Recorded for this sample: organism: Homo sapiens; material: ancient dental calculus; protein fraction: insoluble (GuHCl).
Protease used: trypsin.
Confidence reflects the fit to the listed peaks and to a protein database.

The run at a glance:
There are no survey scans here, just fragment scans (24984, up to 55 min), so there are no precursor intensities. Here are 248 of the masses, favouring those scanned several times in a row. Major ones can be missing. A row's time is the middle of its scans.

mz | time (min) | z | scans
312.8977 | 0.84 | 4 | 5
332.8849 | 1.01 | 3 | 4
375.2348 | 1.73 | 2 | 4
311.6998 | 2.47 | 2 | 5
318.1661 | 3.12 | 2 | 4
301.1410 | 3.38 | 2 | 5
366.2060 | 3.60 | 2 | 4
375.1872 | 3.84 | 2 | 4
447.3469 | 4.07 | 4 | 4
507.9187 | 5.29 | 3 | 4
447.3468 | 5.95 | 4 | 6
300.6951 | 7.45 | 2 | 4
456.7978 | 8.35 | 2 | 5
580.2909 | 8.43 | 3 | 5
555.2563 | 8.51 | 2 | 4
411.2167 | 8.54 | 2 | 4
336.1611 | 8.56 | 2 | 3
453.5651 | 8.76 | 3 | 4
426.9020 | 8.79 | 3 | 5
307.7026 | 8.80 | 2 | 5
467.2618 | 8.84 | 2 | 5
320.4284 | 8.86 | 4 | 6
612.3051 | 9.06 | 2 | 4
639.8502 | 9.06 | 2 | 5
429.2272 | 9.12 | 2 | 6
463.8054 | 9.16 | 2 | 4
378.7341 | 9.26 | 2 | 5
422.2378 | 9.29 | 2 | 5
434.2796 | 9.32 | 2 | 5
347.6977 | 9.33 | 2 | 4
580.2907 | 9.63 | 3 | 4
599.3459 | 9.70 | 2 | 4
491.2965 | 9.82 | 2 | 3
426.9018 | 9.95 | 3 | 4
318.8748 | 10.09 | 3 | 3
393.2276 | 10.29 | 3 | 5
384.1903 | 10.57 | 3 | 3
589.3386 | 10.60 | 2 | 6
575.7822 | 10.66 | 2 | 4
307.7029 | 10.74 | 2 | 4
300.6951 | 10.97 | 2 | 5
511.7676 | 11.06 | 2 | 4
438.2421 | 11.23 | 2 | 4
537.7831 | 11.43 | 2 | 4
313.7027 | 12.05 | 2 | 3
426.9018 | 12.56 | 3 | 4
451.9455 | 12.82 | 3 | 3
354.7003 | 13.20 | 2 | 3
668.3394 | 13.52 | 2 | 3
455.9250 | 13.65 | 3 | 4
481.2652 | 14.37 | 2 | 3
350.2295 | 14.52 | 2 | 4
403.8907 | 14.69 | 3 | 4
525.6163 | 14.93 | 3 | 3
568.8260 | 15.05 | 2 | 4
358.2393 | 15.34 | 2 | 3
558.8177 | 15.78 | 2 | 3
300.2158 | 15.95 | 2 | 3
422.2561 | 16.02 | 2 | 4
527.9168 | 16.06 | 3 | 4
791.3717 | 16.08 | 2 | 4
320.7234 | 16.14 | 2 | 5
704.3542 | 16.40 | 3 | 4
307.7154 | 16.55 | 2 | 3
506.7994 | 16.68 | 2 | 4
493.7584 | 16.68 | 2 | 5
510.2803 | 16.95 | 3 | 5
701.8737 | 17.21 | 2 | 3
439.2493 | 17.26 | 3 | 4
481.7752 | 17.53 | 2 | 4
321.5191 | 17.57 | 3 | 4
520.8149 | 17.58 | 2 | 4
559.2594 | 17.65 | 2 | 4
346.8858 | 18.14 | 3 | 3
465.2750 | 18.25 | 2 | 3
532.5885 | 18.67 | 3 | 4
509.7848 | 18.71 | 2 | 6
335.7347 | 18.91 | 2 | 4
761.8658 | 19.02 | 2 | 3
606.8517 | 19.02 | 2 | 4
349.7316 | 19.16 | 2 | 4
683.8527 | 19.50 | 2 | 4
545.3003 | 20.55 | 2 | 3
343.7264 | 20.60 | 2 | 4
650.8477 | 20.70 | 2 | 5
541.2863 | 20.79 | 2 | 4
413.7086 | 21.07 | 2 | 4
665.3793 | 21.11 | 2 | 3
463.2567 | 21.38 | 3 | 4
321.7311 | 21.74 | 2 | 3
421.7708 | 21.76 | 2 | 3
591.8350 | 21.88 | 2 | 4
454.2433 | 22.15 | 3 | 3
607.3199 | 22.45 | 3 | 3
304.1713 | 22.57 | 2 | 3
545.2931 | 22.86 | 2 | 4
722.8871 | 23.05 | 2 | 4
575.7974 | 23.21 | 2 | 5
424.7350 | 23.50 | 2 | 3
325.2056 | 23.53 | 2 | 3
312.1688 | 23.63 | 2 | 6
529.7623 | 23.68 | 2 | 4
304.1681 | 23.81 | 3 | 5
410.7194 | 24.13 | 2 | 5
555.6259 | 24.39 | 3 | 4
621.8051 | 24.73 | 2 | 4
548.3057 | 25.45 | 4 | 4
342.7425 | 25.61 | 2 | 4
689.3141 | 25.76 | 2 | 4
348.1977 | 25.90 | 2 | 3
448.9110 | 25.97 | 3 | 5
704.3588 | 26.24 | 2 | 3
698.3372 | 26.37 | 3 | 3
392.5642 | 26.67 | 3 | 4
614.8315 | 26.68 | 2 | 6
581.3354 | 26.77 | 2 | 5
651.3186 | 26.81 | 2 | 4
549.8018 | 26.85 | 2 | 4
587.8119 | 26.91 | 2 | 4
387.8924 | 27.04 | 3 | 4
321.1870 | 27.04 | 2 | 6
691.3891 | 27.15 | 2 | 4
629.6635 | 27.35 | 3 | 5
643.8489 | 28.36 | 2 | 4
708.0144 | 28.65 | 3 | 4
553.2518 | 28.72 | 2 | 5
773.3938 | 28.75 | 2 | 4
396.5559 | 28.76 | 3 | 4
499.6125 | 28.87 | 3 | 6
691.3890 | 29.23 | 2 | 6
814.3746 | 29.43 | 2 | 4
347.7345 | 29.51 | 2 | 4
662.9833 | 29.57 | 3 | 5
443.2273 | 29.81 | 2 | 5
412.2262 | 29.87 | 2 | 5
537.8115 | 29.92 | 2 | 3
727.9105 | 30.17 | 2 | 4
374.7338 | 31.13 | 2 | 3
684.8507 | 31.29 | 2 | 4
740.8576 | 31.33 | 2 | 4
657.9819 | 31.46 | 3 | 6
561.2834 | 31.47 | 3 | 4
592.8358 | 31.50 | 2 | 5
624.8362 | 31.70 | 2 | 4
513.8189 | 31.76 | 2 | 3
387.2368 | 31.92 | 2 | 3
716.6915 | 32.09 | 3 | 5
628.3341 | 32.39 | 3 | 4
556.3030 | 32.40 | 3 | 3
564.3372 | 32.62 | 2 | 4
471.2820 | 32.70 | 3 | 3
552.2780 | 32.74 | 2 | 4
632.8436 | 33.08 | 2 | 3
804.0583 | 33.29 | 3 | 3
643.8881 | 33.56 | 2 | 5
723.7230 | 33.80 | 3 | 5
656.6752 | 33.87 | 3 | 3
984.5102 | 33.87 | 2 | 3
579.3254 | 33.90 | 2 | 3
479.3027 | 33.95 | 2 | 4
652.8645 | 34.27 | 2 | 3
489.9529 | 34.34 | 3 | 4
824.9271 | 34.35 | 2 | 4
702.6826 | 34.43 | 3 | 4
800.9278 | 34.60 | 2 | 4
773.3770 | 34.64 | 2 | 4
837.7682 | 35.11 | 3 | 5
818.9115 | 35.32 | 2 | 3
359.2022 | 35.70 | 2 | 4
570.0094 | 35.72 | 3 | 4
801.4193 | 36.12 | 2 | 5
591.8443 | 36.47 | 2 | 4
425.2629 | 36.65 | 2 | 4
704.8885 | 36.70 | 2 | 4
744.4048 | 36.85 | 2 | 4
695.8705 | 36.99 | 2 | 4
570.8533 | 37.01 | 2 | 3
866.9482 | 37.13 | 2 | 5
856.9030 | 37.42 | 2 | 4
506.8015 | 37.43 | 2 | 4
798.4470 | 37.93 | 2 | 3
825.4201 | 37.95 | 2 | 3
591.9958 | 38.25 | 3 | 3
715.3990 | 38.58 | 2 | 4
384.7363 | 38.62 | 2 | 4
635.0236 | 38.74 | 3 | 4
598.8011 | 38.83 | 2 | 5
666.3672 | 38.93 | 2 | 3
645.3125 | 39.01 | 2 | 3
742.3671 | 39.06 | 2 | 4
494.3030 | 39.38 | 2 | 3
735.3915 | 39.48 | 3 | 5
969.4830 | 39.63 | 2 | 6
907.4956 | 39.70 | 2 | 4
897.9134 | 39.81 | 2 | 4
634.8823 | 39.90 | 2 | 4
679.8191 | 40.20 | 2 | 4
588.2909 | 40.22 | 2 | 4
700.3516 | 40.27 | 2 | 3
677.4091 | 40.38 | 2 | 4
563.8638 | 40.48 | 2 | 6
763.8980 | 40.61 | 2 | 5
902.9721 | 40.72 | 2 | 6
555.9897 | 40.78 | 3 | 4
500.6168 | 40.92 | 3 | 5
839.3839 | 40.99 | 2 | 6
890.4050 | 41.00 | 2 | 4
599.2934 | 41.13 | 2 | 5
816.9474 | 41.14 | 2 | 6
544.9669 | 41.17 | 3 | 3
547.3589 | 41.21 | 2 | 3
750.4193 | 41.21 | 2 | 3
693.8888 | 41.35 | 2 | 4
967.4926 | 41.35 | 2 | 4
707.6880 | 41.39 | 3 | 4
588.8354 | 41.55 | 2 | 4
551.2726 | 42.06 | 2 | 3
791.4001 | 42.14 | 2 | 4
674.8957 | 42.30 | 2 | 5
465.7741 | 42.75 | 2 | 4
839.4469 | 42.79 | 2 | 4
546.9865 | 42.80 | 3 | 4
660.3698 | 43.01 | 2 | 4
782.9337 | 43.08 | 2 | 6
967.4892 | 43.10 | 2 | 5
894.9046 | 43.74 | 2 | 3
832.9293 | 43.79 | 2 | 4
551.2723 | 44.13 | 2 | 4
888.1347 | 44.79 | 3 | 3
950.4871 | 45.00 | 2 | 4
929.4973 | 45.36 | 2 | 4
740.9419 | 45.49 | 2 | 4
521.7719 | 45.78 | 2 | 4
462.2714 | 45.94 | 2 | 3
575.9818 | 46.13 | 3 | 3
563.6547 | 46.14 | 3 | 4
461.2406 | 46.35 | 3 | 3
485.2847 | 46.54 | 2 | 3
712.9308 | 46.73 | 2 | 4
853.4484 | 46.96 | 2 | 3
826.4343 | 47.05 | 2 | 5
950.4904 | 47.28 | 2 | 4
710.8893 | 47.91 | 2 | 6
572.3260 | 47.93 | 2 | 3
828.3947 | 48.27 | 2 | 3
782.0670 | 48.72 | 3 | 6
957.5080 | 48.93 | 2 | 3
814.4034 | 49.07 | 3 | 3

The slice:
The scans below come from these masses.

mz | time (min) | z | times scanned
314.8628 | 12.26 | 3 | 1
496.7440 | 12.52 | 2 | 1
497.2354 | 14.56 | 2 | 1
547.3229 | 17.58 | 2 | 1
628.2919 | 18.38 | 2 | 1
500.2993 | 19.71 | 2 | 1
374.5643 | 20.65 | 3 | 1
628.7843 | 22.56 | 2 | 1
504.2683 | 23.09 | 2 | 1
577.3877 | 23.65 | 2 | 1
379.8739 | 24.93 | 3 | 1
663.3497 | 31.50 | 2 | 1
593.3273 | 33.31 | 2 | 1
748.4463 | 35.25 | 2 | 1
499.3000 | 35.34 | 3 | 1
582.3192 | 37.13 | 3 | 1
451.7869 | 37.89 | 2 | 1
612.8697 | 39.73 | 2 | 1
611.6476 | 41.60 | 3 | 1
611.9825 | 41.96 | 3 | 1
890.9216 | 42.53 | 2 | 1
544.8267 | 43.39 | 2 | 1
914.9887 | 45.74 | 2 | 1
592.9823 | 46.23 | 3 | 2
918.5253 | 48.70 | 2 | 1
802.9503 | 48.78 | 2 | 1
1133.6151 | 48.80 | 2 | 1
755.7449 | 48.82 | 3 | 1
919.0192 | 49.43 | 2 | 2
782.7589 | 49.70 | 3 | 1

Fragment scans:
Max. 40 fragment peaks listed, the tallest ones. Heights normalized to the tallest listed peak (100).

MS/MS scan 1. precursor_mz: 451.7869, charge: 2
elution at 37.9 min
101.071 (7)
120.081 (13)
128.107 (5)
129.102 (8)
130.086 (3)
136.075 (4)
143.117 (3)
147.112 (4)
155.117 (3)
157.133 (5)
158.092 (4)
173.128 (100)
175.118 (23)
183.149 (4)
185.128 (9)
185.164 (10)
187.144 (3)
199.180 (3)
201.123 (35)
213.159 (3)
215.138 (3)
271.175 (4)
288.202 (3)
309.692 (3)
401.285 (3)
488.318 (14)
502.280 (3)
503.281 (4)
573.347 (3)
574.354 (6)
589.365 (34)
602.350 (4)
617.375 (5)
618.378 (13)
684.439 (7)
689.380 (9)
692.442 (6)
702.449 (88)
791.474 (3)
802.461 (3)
Top hit: TVLTSLLR
Reliability: very high
Identified fragments: 158.092 is y(1)-NH3, 173.128 is a(2), 175.118 is y(1), 185.164 is VL-CO internal, 187.144 is LT-CO internal, 201.123 is b(2), 213.159 is VL internal, 215.138 is LT internal, 271.175 is y(2)-NH3, 288.202 is y(2), 401.285 is y(3), 488.318 is y(4), 589.365 is y(5), 684.439 is y(6)-H2O, 702.449 is y(6)

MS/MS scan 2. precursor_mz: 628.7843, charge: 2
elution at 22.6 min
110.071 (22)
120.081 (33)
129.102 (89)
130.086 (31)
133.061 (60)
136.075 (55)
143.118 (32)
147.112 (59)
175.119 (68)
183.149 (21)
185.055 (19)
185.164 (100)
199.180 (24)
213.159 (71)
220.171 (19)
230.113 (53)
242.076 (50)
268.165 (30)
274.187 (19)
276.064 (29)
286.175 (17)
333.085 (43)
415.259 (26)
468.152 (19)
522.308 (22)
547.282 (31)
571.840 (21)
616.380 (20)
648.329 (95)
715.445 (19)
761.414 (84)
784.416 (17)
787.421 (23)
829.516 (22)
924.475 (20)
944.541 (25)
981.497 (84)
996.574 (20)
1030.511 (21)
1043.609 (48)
Top hit: N(+0.98)C(+57.02)GYLTAETAR
Reliability: very high
Identified fragments: 136.075 is imm Y, 175.119 is y(1), 268.165 is LTA-H2O internal, 276.064 is b(2), 286.175 is LTA internal, 333.085 is b(3), 547.282 is y(5), 648.329 is y(6), 761.414 is y(7), 924.475 is y(8), 981.497 is y(9)

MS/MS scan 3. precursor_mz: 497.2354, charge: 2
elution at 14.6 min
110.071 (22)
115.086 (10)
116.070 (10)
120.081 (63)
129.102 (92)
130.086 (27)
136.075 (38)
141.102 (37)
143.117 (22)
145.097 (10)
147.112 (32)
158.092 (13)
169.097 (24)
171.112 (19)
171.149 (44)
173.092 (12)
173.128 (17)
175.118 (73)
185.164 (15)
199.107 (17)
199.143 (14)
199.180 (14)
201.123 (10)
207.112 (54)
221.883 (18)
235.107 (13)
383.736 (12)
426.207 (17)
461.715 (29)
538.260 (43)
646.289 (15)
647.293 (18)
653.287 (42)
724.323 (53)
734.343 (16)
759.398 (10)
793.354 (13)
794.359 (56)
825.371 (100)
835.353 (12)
Top hit: APTADFSQ(+0.98)R
Reliability: high
Identified fragments: 120.081 is imm F, 141.102 is a(2), 145.097 is TA-CO internal, 158.092 is y(1)-NH3, 169.097 is b(2), 171.112 is PT-CO internal, 173.092 is TA internal, 175.118 is y(1), 199.107 is PT internal, 207.112 is FS-CO internal, 235.107 is FS internal, 461.715 is y(8)^2, 538.260 is y(4), 653.287 is y(5), 724.323 is y(6), 825.371 is y(7)

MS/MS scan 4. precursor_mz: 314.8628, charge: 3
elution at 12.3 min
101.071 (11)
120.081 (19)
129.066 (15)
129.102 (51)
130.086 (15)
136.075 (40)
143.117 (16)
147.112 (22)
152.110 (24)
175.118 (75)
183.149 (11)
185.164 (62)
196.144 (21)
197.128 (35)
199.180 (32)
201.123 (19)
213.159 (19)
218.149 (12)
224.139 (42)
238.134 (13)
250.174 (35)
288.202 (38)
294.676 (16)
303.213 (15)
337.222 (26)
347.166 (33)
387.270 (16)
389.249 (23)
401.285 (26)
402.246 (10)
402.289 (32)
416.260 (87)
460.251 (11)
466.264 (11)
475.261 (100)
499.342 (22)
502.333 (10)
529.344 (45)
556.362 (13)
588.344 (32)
Top hit: QLIIGDRK
Reliability: very high
Identified fragments: 101.071 is a(1), 129.102 is y(1)-H2O, 130.086 is y(1)-NH3, 147.112 is y(1), 152.110 is y(2)^2, 224.139 is b(2)-H2O, 238.134 is y(4)^2, 294.676 is y(5)^2, 303.213 is y(2), 337.222 is b(3)-H2O, 475.261 is y(4), 588.344 is y(5)

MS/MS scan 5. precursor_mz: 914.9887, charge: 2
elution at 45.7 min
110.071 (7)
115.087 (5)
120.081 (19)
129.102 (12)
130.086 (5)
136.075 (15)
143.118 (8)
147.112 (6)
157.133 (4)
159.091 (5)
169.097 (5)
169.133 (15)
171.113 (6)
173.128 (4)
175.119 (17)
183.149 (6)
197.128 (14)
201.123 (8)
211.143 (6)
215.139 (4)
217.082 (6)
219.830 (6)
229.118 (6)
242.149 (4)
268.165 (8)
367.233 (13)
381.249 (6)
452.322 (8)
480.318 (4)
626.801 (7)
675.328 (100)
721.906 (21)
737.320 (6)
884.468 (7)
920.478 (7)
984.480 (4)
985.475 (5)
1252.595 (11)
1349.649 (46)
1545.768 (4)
Top hit: LGLPVPPGFTITTEAC(+57.02)R
Reliability: high
Identified fragments: 120.081 is imm F, 143.118 is a(2), 169.133 is PV-CO internal, 171.113 is b(2), 175.119 is y(1), 183.149 is LP-CO internal, 197.128 is PV internal, 211.143 is LP internal, 215.139 is TI internal, 268.165 is GLP internal, 367.233 is GLPV internal, 381.249 is b(4), 452.322 is a(5), 480.318 is b(5), 626.801 is y(11)^2, 675.328 is y(12)^2, 737.320 is y(6), 1252.595 is y(11), 1349.649 is y(12), 1545.768 is y(14)

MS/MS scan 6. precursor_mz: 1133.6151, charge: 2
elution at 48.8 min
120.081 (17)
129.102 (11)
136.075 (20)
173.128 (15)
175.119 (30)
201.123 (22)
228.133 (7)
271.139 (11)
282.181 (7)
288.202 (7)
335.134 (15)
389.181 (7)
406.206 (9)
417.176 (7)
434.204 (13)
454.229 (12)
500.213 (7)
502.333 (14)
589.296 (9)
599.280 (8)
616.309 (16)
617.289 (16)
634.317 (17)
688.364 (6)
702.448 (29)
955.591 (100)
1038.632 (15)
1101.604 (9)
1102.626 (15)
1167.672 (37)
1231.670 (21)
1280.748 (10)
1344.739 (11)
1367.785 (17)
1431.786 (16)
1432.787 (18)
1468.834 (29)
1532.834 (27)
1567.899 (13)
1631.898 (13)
Top hit: SLVGNYVTSLEM(+15.99)PGVSITLLR via the M+1 peak
Reliability: very high
Identified fragments: 136.075 is imm Y, 173.128 is a(2), 175.119 is y(1), 201.123 is b(2), 271.139 is VGN internal, 282.181 is b(3)-H2O, 288.202 is y(2), 335.134 is GNY internal, 434.204 is VGNY internal, 454.229 is b(5)-NH3, 502.333 is y(4), 616.309 is b(6)-H2O, 617.289 is b(6)-NH3, 634.317 is b(6), 702.448 is y(6), 955.591 is y(9), 1038.632 is y(10)-CH4SO, 1102.626 is y(10), 1167.672 is y(11)-CH4SO, 1231.670 is y(11), 1280.748 is y(12)-CH4SO, 1344.739 is y(12), 1367.785 is y(13)-CH4SO, 1431.786 is y(13), 1432.787 is y(13)+i, 1468.834 is y(14)-CH4SO, 1532.834 is y(14), 1567.899 is y(15)-CH4SO, 1631.898 is y(15)

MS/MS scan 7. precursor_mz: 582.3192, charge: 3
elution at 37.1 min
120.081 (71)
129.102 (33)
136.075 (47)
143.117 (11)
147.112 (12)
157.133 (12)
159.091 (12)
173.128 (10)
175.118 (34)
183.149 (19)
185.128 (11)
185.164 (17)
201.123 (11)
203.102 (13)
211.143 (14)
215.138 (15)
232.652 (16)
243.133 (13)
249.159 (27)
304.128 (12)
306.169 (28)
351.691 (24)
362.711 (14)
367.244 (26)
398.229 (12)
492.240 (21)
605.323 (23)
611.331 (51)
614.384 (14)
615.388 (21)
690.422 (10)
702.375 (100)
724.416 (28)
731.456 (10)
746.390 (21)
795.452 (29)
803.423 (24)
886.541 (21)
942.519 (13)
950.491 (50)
Top hit: RPIPM(+15.99)LAFTPLESTR
Reliability: very high
Identified fragments: 120.081 is imm F, 157.133 is LA-CO internal, 175.118 is y(1), 183.149 is PI-CO internal, 185.128 is LA internal, 211.143 is PI internal, 215.138 is LE-CO internal, 232.652 is b(4)^2, 243.133 is LE internal, 306.169 is b(5)^2, 351.691 is y(6)^2, 362.711 is b(6)^2, 367.244 is b(3), 398.229 is b(7)^2, 492.240 is y(4), 605.323 is y(5), 611.331 is b(5), 702.375 is y(6), 724.416 is b(6), 731.456 is b(7)-CH4SO, 746.390 is y(13)^2, 795.452 is b(7), 803.423 is y(7), 942.519 is b(8), 950.491 is y(8)

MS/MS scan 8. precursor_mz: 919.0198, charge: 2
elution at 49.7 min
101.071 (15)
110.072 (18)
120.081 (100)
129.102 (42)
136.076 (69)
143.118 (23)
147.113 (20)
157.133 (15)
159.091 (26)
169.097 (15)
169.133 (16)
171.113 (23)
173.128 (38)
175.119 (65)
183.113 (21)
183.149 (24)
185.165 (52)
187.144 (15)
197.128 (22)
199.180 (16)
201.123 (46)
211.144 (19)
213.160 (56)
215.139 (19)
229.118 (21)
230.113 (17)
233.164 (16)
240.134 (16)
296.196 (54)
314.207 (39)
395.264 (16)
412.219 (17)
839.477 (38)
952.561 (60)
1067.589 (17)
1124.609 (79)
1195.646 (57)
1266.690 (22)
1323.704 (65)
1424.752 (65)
Top hit: IVTVTGAAGN(+0.98)IGYALLFR
Reliability: very high
Identified fragments: 120.081 is imm F, 136.076 is imm Y, 143.118 is IG-CO internal, 171.113 is IG internal, 173.128 is VT-CO internal, 175.119 is y(1), 183.113 is VT-H2O internal, 185.165 is a(2), 201.123 is VT internal, 213.160 is b(2), 229.118 is N(+0.98)I internal, 230.113 is TGA internal, 296.196 is b(3)-H2O, 314.207 is b(3), 395.264 is b(4)-H2O, 839.477 is y(7), 952.561 is y(8), 1067.589 is y(9), 1124.609 is y(10), 1195.646 is y(11), 1266.690 is y(12), 1323.704 is y(13), 1424.752 is y(14)

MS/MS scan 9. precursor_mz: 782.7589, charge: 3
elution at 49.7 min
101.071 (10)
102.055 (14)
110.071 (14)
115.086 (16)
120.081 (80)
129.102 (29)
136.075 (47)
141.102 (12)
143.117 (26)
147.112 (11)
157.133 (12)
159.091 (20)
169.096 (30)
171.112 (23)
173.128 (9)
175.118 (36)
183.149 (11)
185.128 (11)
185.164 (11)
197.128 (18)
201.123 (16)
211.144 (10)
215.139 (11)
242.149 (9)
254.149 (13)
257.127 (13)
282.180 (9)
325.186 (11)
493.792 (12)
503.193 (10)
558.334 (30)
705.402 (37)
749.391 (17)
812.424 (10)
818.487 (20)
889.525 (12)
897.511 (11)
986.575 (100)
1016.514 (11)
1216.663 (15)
Top hit: GLAGAGGASAVFGITEPAIFGVNLR via the M+1 peak
Reliability: high
Identified fragments: 102.055 is imm E, 120.081 is imm F, 141.102 is PA-CO internal, 143.117 is a(2), 157.133 is LA-CO internal, 169.096 is PA internal, 171.112 is b(2), 175.118 is y(1), 185.128 is LA internal, 197.128 is IT-H2O internal, 215.139 is IT internal, 242.149 is b(3), 282.180 is PAI internal, 493.792 is y(9)^2, 558.334 is y(5), 705.402 is y(6), 812.424 is b(11), 818.487 is y(7), 889.525 is y(8), 986.575 is y(9), 1016.514 is b(13), 1216.663 is y(11)

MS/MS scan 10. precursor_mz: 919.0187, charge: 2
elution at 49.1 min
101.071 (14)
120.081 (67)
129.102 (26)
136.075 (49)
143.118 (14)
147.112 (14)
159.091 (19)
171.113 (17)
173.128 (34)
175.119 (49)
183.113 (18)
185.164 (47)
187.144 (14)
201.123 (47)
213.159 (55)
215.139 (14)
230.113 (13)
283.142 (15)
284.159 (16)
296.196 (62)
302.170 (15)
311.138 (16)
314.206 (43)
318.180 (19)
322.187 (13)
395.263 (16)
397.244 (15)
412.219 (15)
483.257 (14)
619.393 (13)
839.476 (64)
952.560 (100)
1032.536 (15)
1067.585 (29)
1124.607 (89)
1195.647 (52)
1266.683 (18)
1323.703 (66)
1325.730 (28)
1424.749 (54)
Same precursor as scan 8. Shared peaks include that scan's y(7), y(8), y(9), y(10), y(11), y(12), y(13) and y(14).
Top hit: IVTVTGAAGN(+0.98)IGYALLFR
Reliability: very high
Identified fragments: 120.081 is imm F, 136.075 is imm Y, 143.118 is IG-CO internal, 171.113 is IG internal, 173.128 is VT-CO internal, 175.119 is y(1), 183.113 is VT-H2O internal, 185.164 is a(2), 201.123 is VT internal, 213.159 is b(2), 230.113 is TGA internal, 284.159 is TVT-H2O internal, 296.196 is b(3)-H2O, 302.170 is TVT internal, 314.206 is b(3), 322.187 is y(2), 395.263 is b(4)-H2O, 619.393 is y(5), 839.476 is y(7), 952.560 is y(8), 1067.585 is y(9), 1124.607 is y(10), 1195.647 is y(11), 1266.683 is y(12), 1323.703 is y(13), 1424.749 is y(14)

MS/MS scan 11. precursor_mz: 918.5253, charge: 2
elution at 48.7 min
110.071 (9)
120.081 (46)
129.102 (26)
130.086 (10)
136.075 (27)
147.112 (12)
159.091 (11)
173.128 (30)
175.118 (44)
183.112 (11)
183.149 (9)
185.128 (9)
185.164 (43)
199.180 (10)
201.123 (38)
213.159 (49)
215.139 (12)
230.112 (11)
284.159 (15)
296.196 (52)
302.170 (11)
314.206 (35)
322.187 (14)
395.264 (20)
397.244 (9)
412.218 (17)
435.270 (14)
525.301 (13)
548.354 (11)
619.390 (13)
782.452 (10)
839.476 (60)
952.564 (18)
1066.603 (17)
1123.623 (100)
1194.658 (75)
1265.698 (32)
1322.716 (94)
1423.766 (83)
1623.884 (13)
Relative to scan 10, the neutral mass is about 0.99 Da lighter. Shared peaks include that scan's b(2), b(3), y(1), y(2), y(5), y(7) and y(8). Moved by the same mass: scan 10's y(9) to 1066.603, y(10) to 1123.623, y(11) to 1194.658, y(12) to 1265.698, y(13) to 1322.716.
Top hit: IVTVTGAAGNIGYALLFR
Reliability: very high
Identified fragments: 120.081 is imm F, 136.075 is imm Y, 173.128 is VT-CO internal, 175.118 is y(1), 183.112 is VT-H2O internal, 185.128 is AL internal, 185.164 is a(2), 201.123 is VT internal, 213.159 is b(2), 230.112 is TGA internal, 284.159 is TVT-H2O internal, 296.196 is b(3)-H2O, 302.170 is TVT internal, 314.206 is b(3), 322.187 is y(2), 395.264 is b(4)-H2O, 435.270 is y(3), 548.354 is y(4), 619.390 is y(5), 782.452 is y(6), 839.476 is y(7), 952.564 is y(8), 1066.603 is y(9), 1123.623 is y(10), 1194.658 is y(11), 1265.698 is y(12), 1322.716 is y(13), 1423.766 is y(14), 1623.884 is y(16)

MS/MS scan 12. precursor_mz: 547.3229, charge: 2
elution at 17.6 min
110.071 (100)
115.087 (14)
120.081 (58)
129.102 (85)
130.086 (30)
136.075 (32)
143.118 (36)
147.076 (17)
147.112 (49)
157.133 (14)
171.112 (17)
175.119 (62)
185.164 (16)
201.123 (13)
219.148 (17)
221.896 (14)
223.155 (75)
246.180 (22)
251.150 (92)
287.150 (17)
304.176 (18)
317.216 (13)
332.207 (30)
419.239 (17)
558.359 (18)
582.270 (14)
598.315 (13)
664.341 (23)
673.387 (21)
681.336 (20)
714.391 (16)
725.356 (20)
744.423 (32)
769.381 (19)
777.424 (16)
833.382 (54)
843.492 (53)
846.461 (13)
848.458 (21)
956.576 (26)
Top hit: HLVAN(+0.98)GALAVK
Reliability: very high
Identified fragments: 110.071 is imm H, 129.102 is y(1)-H2O, 130.086 is y(1)-NH3, 143.118 is VA-CO internal, 147.112 is y(1), 171.112 is VA internal, 223.155 is a(2), 246.180 is y(2), 251.150 is b(2), 317.216 is y(3), 332.207 is b(3)-H2O, 558.359 is y(6), 664.341 is b(7), 673.387 is y(7), 744.423 is y(8), 777.424 is b(8), 843.492 is y(9), 848.458 is b(9), 956.576 is y(10)

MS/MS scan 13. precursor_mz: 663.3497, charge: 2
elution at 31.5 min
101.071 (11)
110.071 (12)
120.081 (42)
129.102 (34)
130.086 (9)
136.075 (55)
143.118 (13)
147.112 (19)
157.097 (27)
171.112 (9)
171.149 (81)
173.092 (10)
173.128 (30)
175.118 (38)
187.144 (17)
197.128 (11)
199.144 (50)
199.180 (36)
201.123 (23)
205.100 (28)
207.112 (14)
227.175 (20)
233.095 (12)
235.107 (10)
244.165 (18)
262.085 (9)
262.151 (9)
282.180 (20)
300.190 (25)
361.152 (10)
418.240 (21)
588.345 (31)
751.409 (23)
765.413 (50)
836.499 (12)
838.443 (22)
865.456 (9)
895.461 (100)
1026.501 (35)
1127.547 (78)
Top hit: VVTMGSYGIGVSR
Reliability: very high
Identified fragments: 129.102 is GV-CO internal, 136.075 is imm Y, 143.118 is GI-CO internal, 157.097 is GV internal, 171.112 is GI internal, 171.149 is a(2), 173.128 is VT-CO internal, 175.118 is y(1), 199.144 is b(2), 201.123 is VT internal, 205.100 is TM-CO internal, 233.095 is TM internal, 262.151 is y(2), 282.180 is b(3)-H2O, 300.190 is b(3), 418.240 is y(4), 588.345 is y(6), 751.409 is y(7), 838.443 is y(8), 895.461 is y(9), 1026.501 is y(10), 1127.547 is y(11)

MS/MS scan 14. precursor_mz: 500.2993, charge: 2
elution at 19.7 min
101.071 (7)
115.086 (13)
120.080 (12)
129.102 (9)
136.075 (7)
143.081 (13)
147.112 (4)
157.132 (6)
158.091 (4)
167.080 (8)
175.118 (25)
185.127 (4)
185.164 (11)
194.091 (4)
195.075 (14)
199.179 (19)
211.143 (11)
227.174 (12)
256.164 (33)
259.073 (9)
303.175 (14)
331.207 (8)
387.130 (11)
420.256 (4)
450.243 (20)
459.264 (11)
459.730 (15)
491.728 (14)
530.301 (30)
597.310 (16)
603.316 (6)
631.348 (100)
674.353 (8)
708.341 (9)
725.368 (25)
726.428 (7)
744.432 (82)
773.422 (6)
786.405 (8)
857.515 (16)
Top hit: AAILTAQGVR
Reliability: very high
Identified fragments: 101.071 is imm Q, 115.086 is a(2), 143.081 is b(2), 157.132 is AI-CO internal, 158.091 is y(1)-NH3, 175.118 is y(1), 185.127 is AI internal, 199.179 is IL-CO internal, 227.174 is IL internal, 256.164 is b(3), 331.207 is y(3), 420.256 is y(8)-H2O^2, 459.264 is y(4), 530.301 is y(5), 631.348 is y(6), 744.432 is y(7), 857.515 is y(8)

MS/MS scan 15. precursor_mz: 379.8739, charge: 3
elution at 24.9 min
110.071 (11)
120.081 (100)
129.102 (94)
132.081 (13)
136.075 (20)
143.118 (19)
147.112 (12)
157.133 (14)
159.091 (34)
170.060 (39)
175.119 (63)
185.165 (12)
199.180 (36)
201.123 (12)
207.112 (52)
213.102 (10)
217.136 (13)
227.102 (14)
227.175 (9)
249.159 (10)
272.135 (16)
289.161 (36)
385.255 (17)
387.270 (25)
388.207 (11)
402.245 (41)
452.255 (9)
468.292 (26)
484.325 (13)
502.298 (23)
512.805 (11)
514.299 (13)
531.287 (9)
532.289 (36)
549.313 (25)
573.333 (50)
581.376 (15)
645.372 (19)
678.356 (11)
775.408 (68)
Top hit: SFKPEFLNR
Reliability: very high
Identified fragments: 120.081 is imm F, 175.119 is y(1), 207.112 is a(2), 227.102 is PE internal, 272.135 is y(2)-NH3, 289.161 is y(2), 388.207 is y(6)^2, 402.245 is y(3), 452.255 is y(7)^2, 532.289 is y(4)-NH3, 549.313 is y(4), 678.356 is y(5), 775.408 is y(6)

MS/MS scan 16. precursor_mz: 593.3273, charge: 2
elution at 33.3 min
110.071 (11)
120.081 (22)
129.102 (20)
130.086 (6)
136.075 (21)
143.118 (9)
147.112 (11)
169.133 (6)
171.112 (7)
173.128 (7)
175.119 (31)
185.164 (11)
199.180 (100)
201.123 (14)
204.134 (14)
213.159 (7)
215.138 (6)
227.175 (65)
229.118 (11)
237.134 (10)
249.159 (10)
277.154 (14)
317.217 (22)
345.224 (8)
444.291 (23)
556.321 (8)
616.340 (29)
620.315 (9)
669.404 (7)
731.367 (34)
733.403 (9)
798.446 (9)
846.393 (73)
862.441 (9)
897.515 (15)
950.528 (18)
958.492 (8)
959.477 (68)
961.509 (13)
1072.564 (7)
Top hit: LLIDDGN(+0.98)VAVR
Reliability: very high
Identified fragments: 143.118 is VA-CO internal, 171.112 is VA internal, 175.119 is y(1), 199.180 is a(2), 201.123 is ID-CO internal, 227.175 is b(2), 229.118 is ID internal, 345.224 is y(3), 444.291 is y(4), 616.340 is y(6), 731.367 is y(7), 846.393 is y(8), 959.477 is y(9), 1072.564 is y(10)

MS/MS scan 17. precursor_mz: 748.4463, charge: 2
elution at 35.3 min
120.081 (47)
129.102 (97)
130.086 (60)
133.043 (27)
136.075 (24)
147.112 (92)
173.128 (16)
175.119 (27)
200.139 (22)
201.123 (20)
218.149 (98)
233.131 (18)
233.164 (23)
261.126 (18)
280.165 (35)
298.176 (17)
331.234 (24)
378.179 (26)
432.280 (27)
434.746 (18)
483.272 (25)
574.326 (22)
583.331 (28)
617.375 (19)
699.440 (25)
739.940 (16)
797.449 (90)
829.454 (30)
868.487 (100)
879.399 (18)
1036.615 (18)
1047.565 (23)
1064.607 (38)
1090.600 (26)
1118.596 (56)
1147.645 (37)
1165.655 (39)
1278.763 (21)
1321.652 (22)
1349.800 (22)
Top hit: RLGELIDAPVTLAK
Reliability: very high
Identified fragments: 129.102 is y(1)-H2O, 130.086 is y(1)-NH3, 147.112 is y(1), 200.139 is y(2)-H2O, 201.123 is y(2)-NH3, 218.149 is y(2), 280.165 is PVT-H2O internal, 298.176 is PVT internal, 331.234 is y(3), 432.280 is y(4), 434.746 is b(8)^2, 483.272 is b(9)^2, 574.326 is b(11)-H2O^2, 583.331 is b(11)^2, 699.440 is y(7), 797.449 is b(7), 868.487 is b(8), 1036.615 is a(10), 1064.607 is b(10), 1147.645 is b(11)-H2O, 1165.655 is b(11)

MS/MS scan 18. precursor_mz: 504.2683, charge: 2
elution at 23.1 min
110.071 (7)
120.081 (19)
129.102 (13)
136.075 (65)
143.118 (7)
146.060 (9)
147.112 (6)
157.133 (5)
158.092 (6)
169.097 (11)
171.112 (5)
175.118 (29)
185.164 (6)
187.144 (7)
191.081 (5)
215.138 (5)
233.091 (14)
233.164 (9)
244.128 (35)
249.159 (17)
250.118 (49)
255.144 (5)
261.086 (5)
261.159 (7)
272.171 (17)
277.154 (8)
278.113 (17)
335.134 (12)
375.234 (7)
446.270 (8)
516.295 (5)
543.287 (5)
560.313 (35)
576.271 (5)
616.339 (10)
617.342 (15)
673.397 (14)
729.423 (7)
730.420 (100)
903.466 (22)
Top hit: NYGINSALR
Reliability: very high
Identified fragments: 136.075 is imm Y, 143.118 is GI-CO internal, 158.092 is y(1)-NH3, 171.112 is GI internal, 175.118 is y(1), 250.118 is a(2), 261.086 is b(2)-NH3, 278.113 is b(2), 335.134 is b(3), 446.270 is y(4), 543.287 is y(5)-NH3, 560.313 is y(5), 673.397 is y(6), 730.420 is y(7)

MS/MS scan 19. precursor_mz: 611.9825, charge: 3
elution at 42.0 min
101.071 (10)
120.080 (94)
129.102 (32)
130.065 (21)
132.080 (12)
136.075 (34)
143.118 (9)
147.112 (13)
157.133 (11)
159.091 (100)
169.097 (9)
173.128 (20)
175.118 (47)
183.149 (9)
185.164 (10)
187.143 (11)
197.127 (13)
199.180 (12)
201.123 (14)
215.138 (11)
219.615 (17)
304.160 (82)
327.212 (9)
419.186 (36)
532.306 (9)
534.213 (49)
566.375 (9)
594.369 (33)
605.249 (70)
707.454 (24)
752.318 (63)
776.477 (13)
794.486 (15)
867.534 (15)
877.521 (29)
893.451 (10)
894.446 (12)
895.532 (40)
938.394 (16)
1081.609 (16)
Top hit: LGRPAVLSTWFADDER via the M+1 peak
Reliability: very high
Identified fragments: 120.080 is imm F, 143.118 is a(2), 159.091 is imm W, 169.097 is PA internal, 173.128 is LS-CO internal, 175.118 is y(1), 201.123 is LS internal, 304.160 is y(2), 327.212 is b(3), 419.186 is y(3), 532.306 is b(10)-H2O^2, 534.213 is y(4), 566.375 is a(6), 594.369 is b(6), 605.249 is y(5), 707.454 is b(7), 752.318 is y(6), 776.477 is b(8)-H2O, 794.486 is b(8), 867.534 is a(9), 877.521 is b(9)-H2O, 895.532 is b(9), 938.394 is y(7), 1081.609 is b(10)

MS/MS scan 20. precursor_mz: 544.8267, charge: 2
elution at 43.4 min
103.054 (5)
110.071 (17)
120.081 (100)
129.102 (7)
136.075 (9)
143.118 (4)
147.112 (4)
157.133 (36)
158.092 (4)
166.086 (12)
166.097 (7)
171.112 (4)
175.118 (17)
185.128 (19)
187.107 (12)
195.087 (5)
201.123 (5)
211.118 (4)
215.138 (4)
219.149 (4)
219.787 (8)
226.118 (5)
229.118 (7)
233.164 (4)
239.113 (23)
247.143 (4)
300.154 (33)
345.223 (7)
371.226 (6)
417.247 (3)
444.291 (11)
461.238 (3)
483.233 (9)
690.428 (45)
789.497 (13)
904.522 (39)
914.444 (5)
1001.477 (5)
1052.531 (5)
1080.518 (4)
Top hit: ALDVFVVAVR
Reliability: very high
Identified fragments: 120.081 is imm F, 143.118 is VA-CO internal, 157.133 is a(2), 158.092 is y(1)-NH3, 171.112 is VA internal, 175.118 is y(1), 185.128 is b(2), 201.123 is LD-CO internal, 219.149 is VF-CO internal, 229.118 is LD internal, 247.143 is VF internal, 300.154 is b(3), 345.223 is y(3), 417.247 is FVVA internal, 444.291 is y(4), 461.238 is DVFV internal, 690.428 is y(6), 789.497 is y(7), 904.522 is y(8)

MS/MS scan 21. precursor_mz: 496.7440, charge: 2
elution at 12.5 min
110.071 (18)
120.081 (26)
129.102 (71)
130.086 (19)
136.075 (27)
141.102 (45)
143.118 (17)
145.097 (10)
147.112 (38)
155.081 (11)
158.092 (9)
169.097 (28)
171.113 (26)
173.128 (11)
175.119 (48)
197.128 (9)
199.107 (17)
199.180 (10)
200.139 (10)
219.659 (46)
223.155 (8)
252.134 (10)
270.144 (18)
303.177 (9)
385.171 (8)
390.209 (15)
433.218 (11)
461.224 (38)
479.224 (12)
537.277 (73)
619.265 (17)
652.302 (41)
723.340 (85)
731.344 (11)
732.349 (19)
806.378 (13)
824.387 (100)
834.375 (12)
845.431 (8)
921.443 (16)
Relative to scan 3, the neutral mass is about 0.98 Da lighter. The peaks in common include that scan's b(2) and y(1). Shifted by that mass, divided by the ion's charge: that scan's y(4) to 537.277, y(5) to 652.302, y(6) to 723.340, y(7) to 824.387, y(8)^2 to 461.224.
Top hit: APTADFSQR
Reliability: very high
Identified fragments: 120.081 is imm F, 141.102 is a(2), 158.092 is y(1)-NH3, 169.097 is b(2), 171.113 is PT-CO internal, 175.119 is y(1), 199.107 is PT internal, 252.134 is b(3)-H2O, 270.144 is b(3), 303.177 is y(2), 385.171 is PTAD internal, 390.209 is y(3), 461.224 is y(8)^2, 537.277 is y(4), 652.302 is y(5), 723.340 is y(6), 806.378 is y(7)-H2O, 824.387 is y(7), 921.443 is y(8)

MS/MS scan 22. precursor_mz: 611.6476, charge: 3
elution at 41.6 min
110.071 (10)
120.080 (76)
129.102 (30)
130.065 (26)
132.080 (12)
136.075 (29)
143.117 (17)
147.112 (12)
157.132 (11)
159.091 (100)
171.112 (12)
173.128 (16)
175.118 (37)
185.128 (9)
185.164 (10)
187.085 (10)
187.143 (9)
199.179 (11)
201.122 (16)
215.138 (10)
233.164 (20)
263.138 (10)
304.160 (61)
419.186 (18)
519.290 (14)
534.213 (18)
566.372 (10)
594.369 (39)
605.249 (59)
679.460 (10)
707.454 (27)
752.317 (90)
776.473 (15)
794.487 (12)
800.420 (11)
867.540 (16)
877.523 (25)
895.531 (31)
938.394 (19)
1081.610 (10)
Top hit: LGRPAVLSTWFADDER
Reliability: very high
Identified fragments: 120.080 is imm F, 143.117 is a(2), 159.091 is imm W, 171.112 is b(2), 173.128 is LS-CO internal, 175.118 is y(1), 201.122 is LS internal, 304.160 is y(2), 419.186 is y(3), 534.213 is y(4), 566.372 is a(6), 594.369 is b(6), 605.249 is y(5), 679.460 is a(7), 707.454 is b(7), 752.317 is y(6), 776.473 is b(8)-H2O, 794.487 is b(8), 867.540 is a(9), 877.523 is b(9)-H2O, 895.531 is b(9), 938.394 is y(7), 1081.610 is b(10)

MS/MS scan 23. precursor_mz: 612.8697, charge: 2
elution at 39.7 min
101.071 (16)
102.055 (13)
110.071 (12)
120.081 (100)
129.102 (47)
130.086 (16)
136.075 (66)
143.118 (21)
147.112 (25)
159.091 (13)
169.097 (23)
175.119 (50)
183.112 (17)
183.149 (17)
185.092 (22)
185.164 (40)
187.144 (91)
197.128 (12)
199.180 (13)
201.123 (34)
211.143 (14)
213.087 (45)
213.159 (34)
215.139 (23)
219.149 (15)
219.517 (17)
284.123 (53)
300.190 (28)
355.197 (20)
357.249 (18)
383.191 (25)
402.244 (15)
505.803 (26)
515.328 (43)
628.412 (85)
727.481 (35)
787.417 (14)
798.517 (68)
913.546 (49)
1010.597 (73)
Top hit: TLPDAVLIQVR
Reliability: very high
Identified fragments: 101.071 is imm Q, 175.119 is y(1), 183.149 is LP-CO internal, 185.092 is PD-CO internal, 185.164 is VL-CO internal, 187.144 is a(2), 197.128 is b(2)-H2O, 211.143 is LP internal, 213.087 is PD internal, 213.159 is VL internal, 215.139 is b(2), 284.123 is PDA internal, 383.191 is PDAV internal, 402.244 is y(3), 505.803 is y(9)^2, 515.328 is y(4), 628.412 is y(5), 727.481 is y(6), 798.517 is y(7), 913.546 is y(8), 1010.597 is y(9)

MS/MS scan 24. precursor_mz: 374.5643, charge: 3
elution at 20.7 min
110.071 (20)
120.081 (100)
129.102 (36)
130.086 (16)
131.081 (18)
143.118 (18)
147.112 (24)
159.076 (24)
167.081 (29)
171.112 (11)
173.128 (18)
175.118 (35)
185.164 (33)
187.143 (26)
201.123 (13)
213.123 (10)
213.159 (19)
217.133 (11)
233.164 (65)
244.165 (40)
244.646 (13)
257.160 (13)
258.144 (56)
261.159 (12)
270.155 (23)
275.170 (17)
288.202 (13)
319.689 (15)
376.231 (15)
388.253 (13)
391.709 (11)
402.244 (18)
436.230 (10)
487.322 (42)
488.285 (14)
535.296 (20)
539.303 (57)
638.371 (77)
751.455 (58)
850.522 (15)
Top hit: ISAVIVHNLR
Reliability: very high
Identified fragments: 110.071 is imm H, 173.128 is a(2), 175.118 is y(1), 201.123 is b(2), 244.165 is a(3), 258.144 is SAV internal, 270.155 is y(4)^2, 288.202 is y(2), 319.689 is y(5)^2, 376.231 is y(6)^2, 402.244 is y(3), 539.303 is y(4), 638.371 is y(5), 751.455 is y(6), 850.522 is y(7)

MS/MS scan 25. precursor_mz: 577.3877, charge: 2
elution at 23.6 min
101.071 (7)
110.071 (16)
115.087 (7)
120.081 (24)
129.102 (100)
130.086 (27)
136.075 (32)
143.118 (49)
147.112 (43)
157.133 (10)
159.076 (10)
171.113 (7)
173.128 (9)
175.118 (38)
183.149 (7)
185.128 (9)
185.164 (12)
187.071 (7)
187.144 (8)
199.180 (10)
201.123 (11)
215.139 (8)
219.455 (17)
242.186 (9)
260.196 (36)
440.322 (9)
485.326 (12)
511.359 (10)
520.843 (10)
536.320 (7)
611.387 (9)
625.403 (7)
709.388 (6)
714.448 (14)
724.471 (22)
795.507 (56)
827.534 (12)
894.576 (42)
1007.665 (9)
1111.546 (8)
Top hit: LAK(+14.02)LAGGVAVLK
Reliability: high
Identified fragments: 129.102 is y(1)-H2O, 130.086 is y(1)-NH3, 143.118 is VA-CO internal, 147.112 is y(1), 157.133 is a(2), 171.113 is VA internal, 185.128 is b(2), 242.186 is y(2)-H2O, 260.196 is y(2), 440.322 is b(4), 485.326 is y(10)^2, 511.359 is b(5), 520.843 is y(11)^2, 625.403 is b(7), 714.448 is y(8), 724.471 is b(8), 795.507 is b(9), 827.534 is y(9), 894.576 is b(10), 1007.665 is b(11)

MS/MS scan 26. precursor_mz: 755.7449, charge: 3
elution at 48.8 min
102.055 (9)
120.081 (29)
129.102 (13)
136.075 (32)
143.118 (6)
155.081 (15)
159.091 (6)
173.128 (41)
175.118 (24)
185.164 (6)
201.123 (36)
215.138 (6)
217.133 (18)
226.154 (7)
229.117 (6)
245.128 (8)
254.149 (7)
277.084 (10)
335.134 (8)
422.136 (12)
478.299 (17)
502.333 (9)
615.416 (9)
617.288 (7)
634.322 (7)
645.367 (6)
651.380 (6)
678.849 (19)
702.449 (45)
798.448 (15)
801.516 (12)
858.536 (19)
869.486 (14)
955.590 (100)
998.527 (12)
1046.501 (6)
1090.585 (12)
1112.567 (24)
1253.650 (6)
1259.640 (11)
Top hit: SLVGNYVTSLEM(+15.99)PGVSITLLR
Reliability: high
Identified fragments: 102.055 is imm E, 136.075 is imm Y, 155.081 is PG internal, 173.128 is a(2), 175.118 is y(1), 201.123 is b(2), 215.138 is IT internal, 254.149 is PGV internal, 277.084 is EM(+15.99) internal, 335.134 is GNY internal, 478.299 is y(9)^2, 502.333 is y(4), 615.416 is y(5), 617.288 is b(6)-NH3, 634.322 is b(6), 702.449 is y(6), 801.516 is y(7), 858.536 is y(8), 955.590 is y(9)

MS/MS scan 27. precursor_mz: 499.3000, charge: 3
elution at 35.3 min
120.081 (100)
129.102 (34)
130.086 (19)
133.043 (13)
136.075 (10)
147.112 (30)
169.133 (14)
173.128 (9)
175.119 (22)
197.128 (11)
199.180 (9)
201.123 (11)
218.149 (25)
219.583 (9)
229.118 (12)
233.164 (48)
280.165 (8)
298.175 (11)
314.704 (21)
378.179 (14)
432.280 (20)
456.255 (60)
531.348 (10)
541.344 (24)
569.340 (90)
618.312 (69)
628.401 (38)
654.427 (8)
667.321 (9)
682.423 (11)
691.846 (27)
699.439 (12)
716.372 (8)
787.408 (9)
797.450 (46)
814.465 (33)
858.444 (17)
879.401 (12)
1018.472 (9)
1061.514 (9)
The same neutral mass as scan 17, in a different charge state and at about the same time. Recurring here: scan 17's b(7), y(1), y(2), y(4) and y(7).
Top hit: RLGELIDAPVTLAK
Reliability: very high
Identified fragments: 129.102 is y(1)-H2O, 130.086 is y(1)-NH3, 147.112 is y(1), 169.133 is PV-CO internal, 197.128 is PV internal, 201.123 is y(2)-NH3, 218.149 is y(2), 229.118 is ID internal, 280.165 is PVT-H2O internal, 298.175 is PVT internal, 314.704 is y(6)^2, 432.280 is y(4), 456.255 is b(4), 531.348 is y(5), 541.344 is a(5), 569.340 is b(5), 628.401 is y(6), 654.427 is a(6), 682.423 is b(6), 699.439 is y(7), 797.450 is b(7), 814.465 is y(8)

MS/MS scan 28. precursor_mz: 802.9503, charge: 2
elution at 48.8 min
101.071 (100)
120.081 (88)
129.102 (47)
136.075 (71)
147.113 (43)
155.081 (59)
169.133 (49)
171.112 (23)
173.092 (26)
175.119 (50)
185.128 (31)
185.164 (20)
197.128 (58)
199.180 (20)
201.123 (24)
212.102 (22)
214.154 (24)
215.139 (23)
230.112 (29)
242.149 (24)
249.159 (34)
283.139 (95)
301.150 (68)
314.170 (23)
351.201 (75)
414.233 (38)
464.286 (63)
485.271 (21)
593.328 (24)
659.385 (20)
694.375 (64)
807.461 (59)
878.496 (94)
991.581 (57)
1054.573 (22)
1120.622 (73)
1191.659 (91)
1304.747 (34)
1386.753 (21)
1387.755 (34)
Top hit: ATQLAELALTEIGFK
Reliability: very high
Identified fragments: 101.071 is imm Q, 120.081 is imm F, 129.102 is y(1)-H2O, 147.113 is y(1), 155.081 is b(2)-H2O, 171.112 is IG internal, 173.092 is b(2), 185.128 is LA internal, 197.128 is LT-H2O internal, 212.102 is TQ-H2O internal, 214.154 is QL-CO internal, 215.139 is LT internal, 230.112 is TQ internal, 242.149 is QL internal, 283.139 is b(3)-H2O, 301.150 is b(3), 314.170 is LAE internal, 351.201 is y(3), 414.233 is b(4), 464.286 is y(4), 485.271 is b(5), 593.328 is y(5), 694.375 is y(6), 807.461 is y(7), 878.496 is y(8), 991.581 is y(9), 1120.622 is y(10), 1191.659 is y(11), 1304.747 is y(12)

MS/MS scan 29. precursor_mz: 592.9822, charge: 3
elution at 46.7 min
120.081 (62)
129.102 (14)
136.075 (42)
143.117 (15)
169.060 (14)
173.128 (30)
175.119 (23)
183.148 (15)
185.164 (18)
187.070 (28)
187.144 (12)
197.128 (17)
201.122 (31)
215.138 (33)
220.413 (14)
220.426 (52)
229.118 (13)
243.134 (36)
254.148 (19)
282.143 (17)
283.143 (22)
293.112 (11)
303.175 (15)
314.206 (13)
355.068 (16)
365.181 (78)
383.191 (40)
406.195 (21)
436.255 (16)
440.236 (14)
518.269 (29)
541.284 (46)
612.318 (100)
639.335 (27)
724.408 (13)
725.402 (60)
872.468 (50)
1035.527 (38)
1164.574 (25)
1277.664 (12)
Top hit: EGLTVLEYFIATHGAR
Reliability: very high
Identified fragments: 120.081 is imm F, 136.075 is imm Y, 169.060 is b(2)-H2O, 173.128 is TV-CO internal, 175.119 is y(1), 187.070 is b(2), 187.144 is LT-CO internal, 197.128 is LT-H2O internal, 201.122 is TV internal, 215.138 is LT internal, 243.134 is LE internal, 282.143 is b(3)-H2O, 293.112 is EY internal, 303.175 is y(3), 314.206 is LTV internal, 383.191 is b(4)-H2O, 406.195 is LEY internal, 440.236 is y(4), 518.269 is y(9)^2, 541.284 is y(5), 612.318 is y(6), 639.335 is y(11)^2, 725.402 is y(7), 872.468 is y(8), 1035.527 is y(9), 1164.574 is y(10), 1277.664 is y(11)

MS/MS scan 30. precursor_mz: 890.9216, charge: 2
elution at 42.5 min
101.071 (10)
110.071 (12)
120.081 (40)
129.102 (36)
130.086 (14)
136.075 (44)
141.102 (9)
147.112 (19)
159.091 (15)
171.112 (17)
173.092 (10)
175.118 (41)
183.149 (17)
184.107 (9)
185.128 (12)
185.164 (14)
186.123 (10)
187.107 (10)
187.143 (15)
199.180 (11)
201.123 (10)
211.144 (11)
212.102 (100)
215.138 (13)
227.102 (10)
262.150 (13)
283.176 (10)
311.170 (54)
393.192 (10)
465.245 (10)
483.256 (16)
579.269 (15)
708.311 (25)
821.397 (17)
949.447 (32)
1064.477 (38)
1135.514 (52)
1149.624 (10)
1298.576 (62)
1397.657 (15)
Top hit: ATPNVYADQIEWMSR
Reliability: very high
Identified fragments: 101.071 is imm Q, 136.075 is imm Y, 159.091 is imm W, 173.092 is b(2), 175.118 is y(1), 184.107 is PN-CO internal, 212.102 is PN internal, 262.150 is y(2), 311.170 is PNV internal, 393.192 is y(3), 465.245 is b(5)-H2O, 483.256 is b(5), 579.269 is y(4), 708.311 is y(5), 821.397 is y(6), 949.447 is y(7), 1064.477 is y(8), 1135.514 is y(9), 1298.576 is y(10), 1397.657 is y(11)

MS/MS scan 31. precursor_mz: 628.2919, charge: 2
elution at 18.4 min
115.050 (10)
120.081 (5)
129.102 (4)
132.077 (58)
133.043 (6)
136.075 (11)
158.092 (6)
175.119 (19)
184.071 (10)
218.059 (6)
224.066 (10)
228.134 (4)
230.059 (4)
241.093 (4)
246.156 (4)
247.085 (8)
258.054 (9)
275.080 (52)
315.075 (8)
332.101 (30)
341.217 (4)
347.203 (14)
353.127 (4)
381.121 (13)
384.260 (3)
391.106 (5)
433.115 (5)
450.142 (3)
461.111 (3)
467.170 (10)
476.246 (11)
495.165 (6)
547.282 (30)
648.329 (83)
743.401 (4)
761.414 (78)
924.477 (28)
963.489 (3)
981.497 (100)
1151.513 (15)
Compared with scan 2, the neutral mass is about 0.98 Da lighter. The peaks in common include that scan's y(1), y(5), y(6), y(7), y(8) and y(9). Moved by the same mass: scan 2's b(2) to 275.080, b(3) to 332.101.
Top hit: NC(+57.02)GYLTAETAR
Reliability: very high
Identified fragments: 133.043 is imm C(cam), 136.075 is imm Y, 158.092 is y(1)-NH3, 175.119 is y(1), 218.059 is C(+57.02)G internal, 246.156 is y(2), 247.085 is a(2), 258.054 is b(2)-NH3, 275.080 is b(2), 315.075 is b(3)-NH3, 332.101 is b(3), 347.203 is y(3), 381.121 is C(+57.02)GY internal, 467.170 is a(4), 476.246 is y(4), 495.165 is b(4), 547.282 is y(5), 648.329 is y(6), 743.401 is y(7)-H2O, 761.414 is y(7), 924.477 is y(8), 963.489 is y(9)-H2O, 981.497 is y(9)

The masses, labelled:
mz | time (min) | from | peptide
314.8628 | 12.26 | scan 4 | QLIIGDRK
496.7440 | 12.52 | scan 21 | APTADFSQR
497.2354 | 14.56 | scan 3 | APTADFSQ(+0.98)R
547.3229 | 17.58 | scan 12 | HLVAN(+0.98)GALAVK
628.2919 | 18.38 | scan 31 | NC(+57.02)GYLTAETAR
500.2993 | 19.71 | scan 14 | AAILTAQGVR
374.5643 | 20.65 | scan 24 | ISAVIVHNLR
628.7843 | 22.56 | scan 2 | N(+0.98)C(+57.02)GYLTAETAR
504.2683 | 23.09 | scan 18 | NYGINSALR
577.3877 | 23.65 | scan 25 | LAK(+14.02)LAGGVAVLK
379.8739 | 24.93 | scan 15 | SFKPEFLNR
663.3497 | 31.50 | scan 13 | VVTMGSYGIGVSR
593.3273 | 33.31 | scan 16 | LLIDDGN(+0.98)VAVR
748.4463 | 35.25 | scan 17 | RLGELIDAPVTLAK
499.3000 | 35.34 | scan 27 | RLGELIDAPVTLAK
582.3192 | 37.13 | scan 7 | RPIPM(+15.99)LAFTPLESTR
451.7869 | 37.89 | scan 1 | TVLTSLLR
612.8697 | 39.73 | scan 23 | TLPDAVLIQVR
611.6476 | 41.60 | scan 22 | LGRPAVLSTWFADDER
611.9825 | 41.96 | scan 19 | LGRPAVLSTWFADDER via the M+1 peak
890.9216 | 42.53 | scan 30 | ATPNVYADQIEWMSR
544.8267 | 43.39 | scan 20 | ALDVFVVAVR
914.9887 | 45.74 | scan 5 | LGLPVPPGFTITTEAC(+57.02)R
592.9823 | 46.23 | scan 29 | EGLTVLEYFIATHGAR
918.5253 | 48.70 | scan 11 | IVTVTGAAGNIGYALLFR
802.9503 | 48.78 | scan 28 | ATQLAELALTEIGFK
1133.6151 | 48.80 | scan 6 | SLVGNYVTSLEM(+15.99)PGVSITLLR via the M+1 peak
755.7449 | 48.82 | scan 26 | SLVGNYVTSLEM(+15.99)PGVSITLLR
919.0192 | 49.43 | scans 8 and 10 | IVTVTGAAGN(+0.98)IGYALLFR
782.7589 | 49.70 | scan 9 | GLAGAGGASAVFGITEPAIFGVNLR via the M+1 peak